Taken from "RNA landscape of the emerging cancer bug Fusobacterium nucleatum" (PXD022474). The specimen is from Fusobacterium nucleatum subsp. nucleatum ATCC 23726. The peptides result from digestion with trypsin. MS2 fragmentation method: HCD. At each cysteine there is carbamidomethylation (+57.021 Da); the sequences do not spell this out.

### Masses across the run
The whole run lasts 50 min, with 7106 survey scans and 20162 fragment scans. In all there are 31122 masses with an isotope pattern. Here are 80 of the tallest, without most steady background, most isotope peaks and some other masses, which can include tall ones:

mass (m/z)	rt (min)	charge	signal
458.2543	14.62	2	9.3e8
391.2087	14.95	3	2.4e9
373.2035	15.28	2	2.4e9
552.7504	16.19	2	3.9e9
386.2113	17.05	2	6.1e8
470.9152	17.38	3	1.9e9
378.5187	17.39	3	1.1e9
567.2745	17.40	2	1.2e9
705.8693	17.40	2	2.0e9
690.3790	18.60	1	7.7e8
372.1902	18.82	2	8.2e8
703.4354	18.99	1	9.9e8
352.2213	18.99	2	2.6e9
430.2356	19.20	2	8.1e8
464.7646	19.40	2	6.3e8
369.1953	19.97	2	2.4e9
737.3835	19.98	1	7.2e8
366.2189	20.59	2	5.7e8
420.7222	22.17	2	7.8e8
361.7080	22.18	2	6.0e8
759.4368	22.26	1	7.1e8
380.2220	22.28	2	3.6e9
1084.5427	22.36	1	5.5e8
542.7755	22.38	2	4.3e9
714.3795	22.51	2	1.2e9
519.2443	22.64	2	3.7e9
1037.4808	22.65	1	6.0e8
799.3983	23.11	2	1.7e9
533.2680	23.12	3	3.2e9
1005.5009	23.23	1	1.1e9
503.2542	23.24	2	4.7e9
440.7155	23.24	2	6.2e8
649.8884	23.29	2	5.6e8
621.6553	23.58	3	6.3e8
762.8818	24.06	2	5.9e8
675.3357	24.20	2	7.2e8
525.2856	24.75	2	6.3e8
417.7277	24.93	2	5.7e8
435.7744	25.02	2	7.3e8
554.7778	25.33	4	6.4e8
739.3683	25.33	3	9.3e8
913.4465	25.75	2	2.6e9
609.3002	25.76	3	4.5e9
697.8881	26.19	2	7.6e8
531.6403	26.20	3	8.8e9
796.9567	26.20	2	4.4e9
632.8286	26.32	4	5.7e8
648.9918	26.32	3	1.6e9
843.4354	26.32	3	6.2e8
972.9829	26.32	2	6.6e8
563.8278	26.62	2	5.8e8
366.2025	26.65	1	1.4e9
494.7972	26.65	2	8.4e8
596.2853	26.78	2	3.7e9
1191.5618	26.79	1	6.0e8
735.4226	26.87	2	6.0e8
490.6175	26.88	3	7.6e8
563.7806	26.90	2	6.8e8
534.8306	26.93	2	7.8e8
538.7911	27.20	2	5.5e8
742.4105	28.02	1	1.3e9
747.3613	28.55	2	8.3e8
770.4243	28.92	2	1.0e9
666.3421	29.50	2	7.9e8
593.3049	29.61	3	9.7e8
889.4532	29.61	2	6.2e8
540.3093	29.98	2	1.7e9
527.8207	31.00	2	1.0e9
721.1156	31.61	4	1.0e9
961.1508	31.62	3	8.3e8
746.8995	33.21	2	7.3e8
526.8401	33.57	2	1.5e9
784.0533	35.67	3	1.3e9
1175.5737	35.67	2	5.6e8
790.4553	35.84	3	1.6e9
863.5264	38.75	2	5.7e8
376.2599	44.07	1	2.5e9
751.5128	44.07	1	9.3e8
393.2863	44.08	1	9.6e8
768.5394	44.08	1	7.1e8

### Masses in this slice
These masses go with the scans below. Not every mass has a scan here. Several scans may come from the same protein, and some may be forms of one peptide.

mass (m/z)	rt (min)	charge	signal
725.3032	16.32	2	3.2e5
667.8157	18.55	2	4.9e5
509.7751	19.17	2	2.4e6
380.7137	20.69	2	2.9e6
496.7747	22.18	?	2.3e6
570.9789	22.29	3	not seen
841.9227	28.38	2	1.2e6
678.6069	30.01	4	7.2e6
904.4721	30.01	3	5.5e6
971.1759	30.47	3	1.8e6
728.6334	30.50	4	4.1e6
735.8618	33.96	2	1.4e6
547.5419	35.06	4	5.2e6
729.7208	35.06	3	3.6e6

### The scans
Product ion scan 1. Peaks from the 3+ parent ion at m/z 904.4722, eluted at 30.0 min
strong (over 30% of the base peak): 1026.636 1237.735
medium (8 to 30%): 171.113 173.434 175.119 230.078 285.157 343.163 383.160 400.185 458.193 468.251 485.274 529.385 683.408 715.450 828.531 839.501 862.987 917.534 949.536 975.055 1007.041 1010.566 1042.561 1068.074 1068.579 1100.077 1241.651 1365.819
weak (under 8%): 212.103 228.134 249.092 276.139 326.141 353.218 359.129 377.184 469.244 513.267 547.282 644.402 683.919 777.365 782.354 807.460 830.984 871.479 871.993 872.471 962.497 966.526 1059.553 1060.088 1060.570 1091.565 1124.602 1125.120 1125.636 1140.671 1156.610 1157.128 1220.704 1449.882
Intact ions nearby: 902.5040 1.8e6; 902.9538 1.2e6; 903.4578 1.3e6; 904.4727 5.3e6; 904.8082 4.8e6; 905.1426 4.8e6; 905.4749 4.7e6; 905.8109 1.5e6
Candidate: GLNDLDADGVQTM[Oxidation]KPNPTLADLLKR (secure, 99%)
Protein: Fructose-bisphosphate aldolase class 1 (fda, Q8RGH3)
Identified fragments:
| m/z | ion |
|---|---|
| 171.113 | b2 |
| 175.119 | y1 |
| 212.103 | int. PN |
| 228.134 | int. LN |
| 230.078 | int. ND |
| 249.092 | int. TM[Oxidation] |
| 276.139 | int. M[Oxidation]K |
| 285.157 | b3 |
| 343.163 | int. LND |
| 377.184 | int. TM[Oxidation]K |
| 383.160 | b4-NH3 |
| 400.185 | b4 |
| 485.274 | a5 |
| 513.267 | b5 |
| 529.385 | y4 |
| 644.402 | y5 |
| 683.408 | y12++ |
| 715.450 | y6 |
| 777.365 | b15-H2O++ |
| 807.460 | y14++ |
| 828.531 | y7 |
| 862.987 | y15-NH3++ |
| 871.479 | y15++ |
| 917.534 | y17-CH4SO++ |
| 949.536 | y17++ |
| 1007.041 | y18++ |
| 1010.566 | y19-CH4SO++ |
| 1026.636 | y9 |
| 1042.561 | y19++ |
| 1068.074 | y20-CH4SO++ |
| 1068.579 | y20-CH4SO++ iso1 |
| 1091.565 | y20-NH3++ |
| 1100.077 | y20++ |
| 1140.671 | y10 |
| 1156.610 | y21++ |
| 1220.704 | y11-NH3 |
| 1237.735 | y11 |
| 1365.819 | y12 |

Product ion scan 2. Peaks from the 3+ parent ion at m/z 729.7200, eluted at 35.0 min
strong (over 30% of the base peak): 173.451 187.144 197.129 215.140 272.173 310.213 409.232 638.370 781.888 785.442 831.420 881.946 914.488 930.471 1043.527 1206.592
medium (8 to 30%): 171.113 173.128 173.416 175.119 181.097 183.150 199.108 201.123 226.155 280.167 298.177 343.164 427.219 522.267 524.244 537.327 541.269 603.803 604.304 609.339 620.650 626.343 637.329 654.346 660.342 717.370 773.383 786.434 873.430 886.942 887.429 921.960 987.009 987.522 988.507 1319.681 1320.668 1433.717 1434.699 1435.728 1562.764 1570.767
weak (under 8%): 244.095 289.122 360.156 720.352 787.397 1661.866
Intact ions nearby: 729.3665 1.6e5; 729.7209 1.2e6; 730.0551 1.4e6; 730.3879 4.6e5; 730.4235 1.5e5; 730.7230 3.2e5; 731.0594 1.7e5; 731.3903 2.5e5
Candidate: LTLPTVENLYEEFTKHPR (secure, 99%)
Protein: Fructose-bisphosphate aldolase class 1 (fda, Q8RGH3)
Identified fragments:
| m/z | ion |
|---|---|
| 171.113 | int. PT-CO |
| 173.128 | int. TV-CO |
| 175.119 | y1 |
| 181.097 | int. PT-H2O |
| 187.144 | a2 |
| 197.129 | b2-H2O |
| 199.108 | int. PT |
| 201.123 | int. TV |
| 215.140 | b2 |
| 244.095 | int. EN |
| 272.173 | y2 |
| 280.167 | int. PTV-H2O |
| 298.177 | int. PTV |
| 310.213 | b3-H2O |
| 343.164 | int. VEN |
| 409.232 | y3 |
| 427.219 | int. PTVE |
| 522.267 | y8++ |
| 537.327 | y4 |
| 603.803 | y9++ |
| 604.304 | y9++ iso1 |
| 620.650 | y15+++ |
| 638.370 | y5 |
| 654.346 | int. PTVENL |
| 660.342 | y10++ |
| 717.370 | y11++ |
| 781.888 | y12++ |
| 785.442 | y6 |
| 831.420 | y13++ |
| 873.430 | y14-NH3++ |
| 881.946 | y14++ |
| 914.488 | y7 |
| 921.960 | y15-NH3++ |
| 930.471 | y15++ |
| 987.009 | y16++ |
| 1043.527 | y8 |
| 1206.592 | y9 |
| 1319.681 | y10 |
| 1433.717 | y11 |
| 1562.764 | y12 |

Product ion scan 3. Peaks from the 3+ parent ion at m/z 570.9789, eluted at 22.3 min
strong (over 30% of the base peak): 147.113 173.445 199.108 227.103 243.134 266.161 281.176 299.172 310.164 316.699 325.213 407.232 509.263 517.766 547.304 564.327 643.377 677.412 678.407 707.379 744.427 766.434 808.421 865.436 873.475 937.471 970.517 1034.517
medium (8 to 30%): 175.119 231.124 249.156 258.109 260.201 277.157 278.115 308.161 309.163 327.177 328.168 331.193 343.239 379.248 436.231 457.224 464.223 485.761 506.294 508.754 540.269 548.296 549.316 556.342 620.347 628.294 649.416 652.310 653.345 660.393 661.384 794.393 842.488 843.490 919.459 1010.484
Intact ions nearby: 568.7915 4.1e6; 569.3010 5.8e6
Candidate: KHLNALPETSNVM[Oxidation]LK (secure, 99%)
Protein: Fructose-bisphosphate aldolase class 1 (fda, Q8RGH3)
Identified fragments:
| m/z | ion |
|---|---|
| 147.113 | y1 |
| 260.201 | y2 |
| 266.161 | b2 |
| 299.172 | int. LNA |
| 379.248 | b3 |
| 407.232 | y3 |
| 436.231 | int. HLNA |
| 506.294 | y4 |
| 508.754 | y9-H2O++ |
| 517.766 | y9++ |
| 547.304 | b5-NH3 |
| 564.327 | b5 |
| 620.347 | y5 |
| 628.294 | int. PETSNV |
| 643.377 | y6-CH4SO |
| 649.416 | a6 |
| 660.393 | b6-NH3 |
| 677.412 | b6 |
| 707.379 | y6 |
| 744.427 | y7-CH4SO |
| 808.421 | y7 |
| 873.475 | y8-CH4SO |
| 919.459 | y8-H2O |
| 937.471 | y8 |
| 1034.517 | y9 |

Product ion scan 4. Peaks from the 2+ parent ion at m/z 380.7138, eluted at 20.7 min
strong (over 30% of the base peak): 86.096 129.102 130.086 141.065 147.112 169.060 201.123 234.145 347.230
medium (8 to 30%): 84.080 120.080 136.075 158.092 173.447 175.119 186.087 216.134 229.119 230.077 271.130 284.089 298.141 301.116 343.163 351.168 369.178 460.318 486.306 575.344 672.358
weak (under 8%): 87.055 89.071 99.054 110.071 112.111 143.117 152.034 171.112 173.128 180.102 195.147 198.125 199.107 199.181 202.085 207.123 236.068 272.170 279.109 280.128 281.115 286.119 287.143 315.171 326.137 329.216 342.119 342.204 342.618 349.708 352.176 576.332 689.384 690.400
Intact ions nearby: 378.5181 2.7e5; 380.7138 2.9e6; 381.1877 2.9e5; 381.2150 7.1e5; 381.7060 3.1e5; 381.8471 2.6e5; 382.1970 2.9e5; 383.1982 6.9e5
Candidate: ANDILSK (secure, 99%)
Protein: Fructose-bisphosphate aldolase class 1 (fda, Q8RGH3)
Identified fragments:
| m/z | ion |
|---|---|
| 84.080 | immonium K-NH3 |
| 86.096 | immonium L/I |
| 87.055 | immonium N |
| 129.102 | y1-H2O |
| 130.086 | y1-NH3 |
| 147.112 | y1 |
| 158.092 | a2 |
| 169.060 | b2-NH3 |
| 173.128 | int. LS-CO |
| 186.087 | b2 |
| 201.123 | int. LS |
| 202.085 | int. ND-CO |
| 216.134 | y2-H2O |
| 229.119 | int. DI |
| 230.077 | int. ND |
| 234.145 | y2 |
| 284.089 | b3-NH3 |
| 301.116 | b3 |
| 329.216 | y3-H2O |
| 342.204 | int. DIL |
| 343.163 | int. NDI |
| 347.230 | y3 |
| 460.318 | y4 |
| 575.344 | y5 |
| 672.358 | y6-NH3 |
| 689.384 | y6 |

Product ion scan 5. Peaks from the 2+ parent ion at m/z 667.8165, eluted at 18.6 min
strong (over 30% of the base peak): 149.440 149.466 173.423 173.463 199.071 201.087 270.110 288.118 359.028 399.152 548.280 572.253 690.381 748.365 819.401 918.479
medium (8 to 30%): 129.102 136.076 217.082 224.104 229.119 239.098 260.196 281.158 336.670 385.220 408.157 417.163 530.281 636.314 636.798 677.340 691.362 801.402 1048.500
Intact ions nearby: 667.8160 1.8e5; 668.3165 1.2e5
Candidate: ESAEVAAEYHTK (secure, 99%)
Protein: Sialic acid-binding periplasmic protein SiaP (siaP, D5RBC6)
Identified fragments:
| m/z | ion |
|---|---|
| 129.102 | y1-H2O |
| 136.076 | immonium Y |
| 199.071 | b2-H2O |
| 201.087 | int. AE |
| 217.082 | b2 |
| 229.119 | int. EV |
| 270.110 | b3-H2O |
| 288.118 | b3 |
| 385.220 | y3 |
| 399.152 | b4-H2O |
| 417.163 | b4 |
| 548.280 | y4 |
| 748.365 | y6 |
| 819.401 | y7 |
| 918.479 | y8 |

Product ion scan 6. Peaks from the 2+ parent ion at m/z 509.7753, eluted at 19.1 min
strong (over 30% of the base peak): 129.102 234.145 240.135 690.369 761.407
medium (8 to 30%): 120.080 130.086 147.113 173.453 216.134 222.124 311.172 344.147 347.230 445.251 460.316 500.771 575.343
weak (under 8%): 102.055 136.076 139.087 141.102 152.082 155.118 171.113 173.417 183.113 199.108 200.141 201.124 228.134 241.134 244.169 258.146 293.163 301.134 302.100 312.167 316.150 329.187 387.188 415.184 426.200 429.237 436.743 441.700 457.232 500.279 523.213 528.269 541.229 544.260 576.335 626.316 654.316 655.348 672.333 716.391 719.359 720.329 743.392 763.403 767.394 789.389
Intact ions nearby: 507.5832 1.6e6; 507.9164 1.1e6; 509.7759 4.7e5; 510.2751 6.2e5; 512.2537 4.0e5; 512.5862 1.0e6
Against scan 4, the neutral mass is about 258.12 Da heavier. Shared peaks include scan 4's y1, y2, y3, y4 and y5.
Candidate: EKAN[Deamidated]DILSK (secure, 99%)
Protein: Fructose-bisphosphate aldolase class 1 (fda, Q8RGH3)
Identified fragments:
| m/z | ion |
|---|---|
| 102.055 | a1 |
| 129.102 | y1-H2O |
| 130.086 | y1-NH3 |
| 147.113 | y1 |
| 183.113 | int. LS-H2O |
| 200.141 | int. KA |
| 201.124 | int. LS |
| 216.134 | y2-H2O |
| 234.145 | y2 |
| 240.135 | b2-H2O |
| 258.146 | b2 |
| 302.100 | int. AN[Deamidated]D |
| 311.172 | b3-H2O |
| 329.187 | b3 |
| 344.147 | int. N[Deamidated]DI |
| 347.230 | y3 |
| 415.184 | int. AN[Deamidated]DI |
| 426.200 | b4-H2O |
| 429.237 | int. DILS |
| 436.743 | y8-NH3++ |
| 445.251 | y8++ |
| 457.232 | int. N[Deamidated]DIL |
| 460.316 | y4 |
| 500.771 | p-H2O++ |
| 541.229 | b5-H2O |
| 575.343 | y5 |
| 654.316 | b6-H2O |
| 690.369 | y6 |
| 743.392 | y7-H2O |
| 761.407 | y7 |
| 767.394 | b7-H2O |

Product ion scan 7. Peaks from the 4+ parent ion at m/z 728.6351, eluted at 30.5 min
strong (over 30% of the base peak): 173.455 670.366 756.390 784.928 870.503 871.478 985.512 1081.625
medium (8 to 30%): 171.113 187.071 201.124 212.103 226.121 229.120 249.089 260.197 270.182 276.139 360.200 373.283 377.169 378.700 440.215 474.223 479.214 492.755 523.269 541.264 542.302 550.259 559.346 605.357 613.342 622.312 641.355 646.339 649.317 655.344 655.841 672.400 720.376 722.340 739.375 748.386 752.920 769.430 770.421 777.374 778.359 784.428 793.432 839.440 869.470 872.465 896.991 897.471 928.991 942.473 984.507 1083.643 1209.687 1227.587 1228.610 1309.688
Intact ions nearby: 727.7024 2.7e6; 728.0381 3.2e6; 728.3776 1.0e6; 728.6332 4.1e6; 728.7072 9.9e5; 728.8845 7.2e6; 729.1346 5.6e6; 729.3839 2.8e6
Candidate: IDKGLNDLDADGVQTM[Oxidation]KPNPTLADLLK (secure, 99%)
Protein: Fructose-bisphosphate aldolase class 1 (fda, Q8RGH3)
Identified fragments:
| m/z | ion |
|---|---|
| 171.113 | int. GL |
| 187.071 | int. DA |
| 201.124 | a2 |
| 212.103 | int. PN |
| 229.120 | b2 |
| 249.089 | int. TM[Oxidation] |
| 260.197 | y2 |
| 276.139 | int. M[Oxidation]K |
| 373.283 | y3 |
| 378.700 | b7++ |
| 492.755 | b9++ |
| 559.346 | y5 |
| 605.357 | y11++ |
| 641.355 | b6 |
| 670.366 | y12-NH3++ |
| 739.375 | b7-NH3 |
| 756.390 | b7 |
| 784.428 | y14-H2O++ |
| 784.928 | y14-NH3++ |
| 793.432 | y14++ |
| 869.470 | b8 |
| 871.478 | y16++ |
| 896.991 | y17-CH4SO++ |
| 928.991 | y17++ |
| 984.507 | b9 |
| 1081.625 | y10 |
| 1227.587 | b12 |

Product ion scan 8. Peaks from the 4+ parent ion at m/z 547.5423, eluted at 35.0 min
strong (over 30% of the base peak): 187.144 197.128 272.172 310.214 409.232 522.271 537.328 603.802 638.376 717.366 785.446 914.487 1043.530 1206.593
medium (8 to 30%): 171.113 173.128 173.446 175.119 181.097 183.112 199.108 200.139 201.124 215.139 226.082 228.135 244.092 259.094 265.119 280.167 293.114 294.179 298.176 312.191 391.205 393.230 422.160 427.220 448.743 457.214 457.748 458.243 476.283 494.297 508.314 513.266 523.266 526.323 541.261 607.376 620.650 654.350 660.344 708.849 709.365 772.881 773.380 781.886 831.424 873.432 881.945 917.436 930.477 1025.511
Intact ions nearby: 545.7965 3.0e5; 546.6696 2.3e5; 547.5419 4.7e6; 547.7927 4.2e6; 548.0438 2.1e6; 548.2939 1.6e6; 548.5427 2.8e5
The same neutral mass as scan 2, at another charge and at about the same time. Shared peaks include that scan's y9++, y10++, y11++, y12++, y13++, y14++, y15++ and y15+++.
Candidate: LTLPTVENLYEEFTKHPR (secure, 99%)
Protein: Fructose-bisphosphate aldolase class 1 (fda, Q8RGH3)
Identified fragments:
| m/z | ion |
|---|---|
| 171.113 | int. PT-CO |
| 173.128 | int. TV-CO |
| 175.119 | y1 |
| 181.097 | int. PT-H2O |
| 183.112 | int. TV-H2O |
| 187.144 | a2 |
| 197.128 | b2-H2O |
| 199.108 | int. PT |
| 200.139 | int. NL-CO |
| 201.124 | int. TV |
| 215.139 | b2 |
| 226.082 | int. EN-H2O |
| 228.135 | int. NL |
| 244.092 | int. EN |
| 259.094 | int. EE |
| 265.119 | int. YE-CO |
| 272.172 | y2 |
| 280.167 | int. PTV-H2O |
| 293.114 | int. YE |
| 298.176 | int. PTV |
| 310.214 | b3-H2O |
| 312.191 | int. TLP |
| 393.230 | y6++ |
| 409.232 | y3 |
| 422.160 | int. YEE |
| 427.220 | int. PTVE |
| 448.743 | y7-H2O++ |
| 457.748 | y7++ |
| 508.314 | b5-H2O |
| 513.266 | y8-H2O++ |
| 522.271 | y8++ |
| 526.323 | b5 |
| 537.328 | y4 |
| 541.261 | int. PTVEN |
| 603.802 | y9++ |
| 620.650 | y15+++ |
| 638.376 | y5 |
| 654.350 | int. PTVENL |
| 660.344 | y10++ |
| 708.849 | y11-NH3++ |
| 717.366 | y11++ |
| 772.881 | y12-H2O++ |
| 773.380 | y12-NH3++ |
| 781.886 | y12++ |
| 785.446 | y6 |
| 831.424 | y13++ |
| 873.432 | y14-NH3++ |
| 881.945 | y14++ |
| 914.487 | y7 |
| 930.477 | y15++ |
| 1025.511 | y8-H2O |
| 1043.530 | y8 |
| 1206.593 | y9 |

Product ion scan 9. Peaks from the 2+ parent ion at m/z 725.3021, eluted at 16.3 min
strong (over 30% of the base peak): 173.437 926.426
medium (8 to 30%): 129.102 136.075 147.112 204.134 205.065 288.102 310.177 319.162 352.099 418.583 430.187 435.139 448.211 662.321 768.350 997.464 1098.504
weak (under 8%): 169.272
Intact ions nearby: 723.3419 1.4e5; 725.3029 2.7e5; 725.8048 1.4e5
Candidate: M[Oxidation]GM[Oxidation]TAGTSQNEYK (secure, 99%)
Protein: Sialic acid-binding periplasmic protein SiaP (siaP, D5RBC6)
Identified fragments:
| m/z | ion |
|---|---|
| 129.102 | y1-H2O |
| 136.075 | immonium Y |
| 147.112 | y1 |
| 205.065 | b2 |
| 288.102 | b3-CH4SO |
| 310.177 | y2 |
| 352.099 | b3 |
| 435.139 | b4-H2O |
| 768.350 | y6 |
| 926.426 | y8 |
| 997.464 | y9 |
| 1098.504 | y10 |

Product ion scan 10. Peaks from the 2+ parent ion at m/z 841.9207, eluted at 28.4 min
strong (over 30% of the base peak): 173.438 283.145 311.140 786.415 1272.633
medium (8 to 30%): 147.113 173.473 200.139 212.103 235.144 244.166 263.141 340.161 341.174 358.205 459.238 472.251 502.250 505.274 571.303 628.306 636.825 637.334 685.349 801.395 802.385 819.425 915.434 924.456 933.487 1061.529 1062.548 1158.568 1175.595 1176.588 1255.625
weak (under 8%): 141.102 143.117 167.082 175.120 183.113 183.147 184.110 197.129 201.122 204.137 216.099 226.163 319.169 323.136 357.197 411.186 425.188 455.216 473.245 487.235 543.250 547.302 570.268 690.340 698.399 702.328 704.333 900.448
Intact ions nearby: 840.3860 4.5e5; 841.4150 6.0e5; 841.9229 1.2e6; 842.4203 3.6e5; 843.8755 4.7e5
Candidate: unidentified

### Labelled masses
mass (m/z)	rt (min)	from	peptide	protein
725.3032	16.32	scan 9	M[Oxidation]GM[Oxidation]TAGTSQNEYK	siaP
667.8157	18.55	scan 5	ESAEVAAEYHTK	siaP
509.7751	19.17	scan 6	EKAN[Deamidated]DILSK	fda
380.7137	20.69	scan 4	ANDILSK	fda
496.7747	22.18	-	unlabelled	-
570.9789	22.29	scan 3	KHLNALPETSNVM[Oxidation]LK	fda
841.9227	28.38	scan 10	unlabelled	-
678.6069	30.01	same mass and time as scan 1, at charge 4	GLNDLDADGVQTM[Oxidation]KPNPTLADLLKR	fda
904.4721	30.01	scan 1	GLNDLDADGVQTM[Oxidation]KPNPTLADLLKR	fda
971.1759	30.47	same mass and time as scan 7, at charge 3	IDKGLNDLDADGVQTM[Oxidation]KPNPTLADLLK	fda
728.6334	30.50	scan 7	IDKGLNDLDADGVQTM[Oxidation]KPNPTLADLLK	fda
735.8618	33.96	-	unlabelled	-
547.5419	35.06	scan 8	LTLPTVENLYEEFTKHPR	fda
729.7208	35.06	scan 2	LTLPTVENLYEEFTKHPR	fda

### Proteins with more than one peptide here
- Scans 1, 2, 3, 4, 6, 7 and 8: 6 peptides of Fructose-bisphosphate aldolase class 1 (fda, Q8RGH3). These scans cover residues 102-129, 199-231 and 245-253 of its 295 residues.
- Scans 5 and 9: 2 peptides of Sialic acid-binding periplasmic protein SiaP (siaP, D5RBC6). These scans cover residues 29-41 and 258-269 of its 327 residues.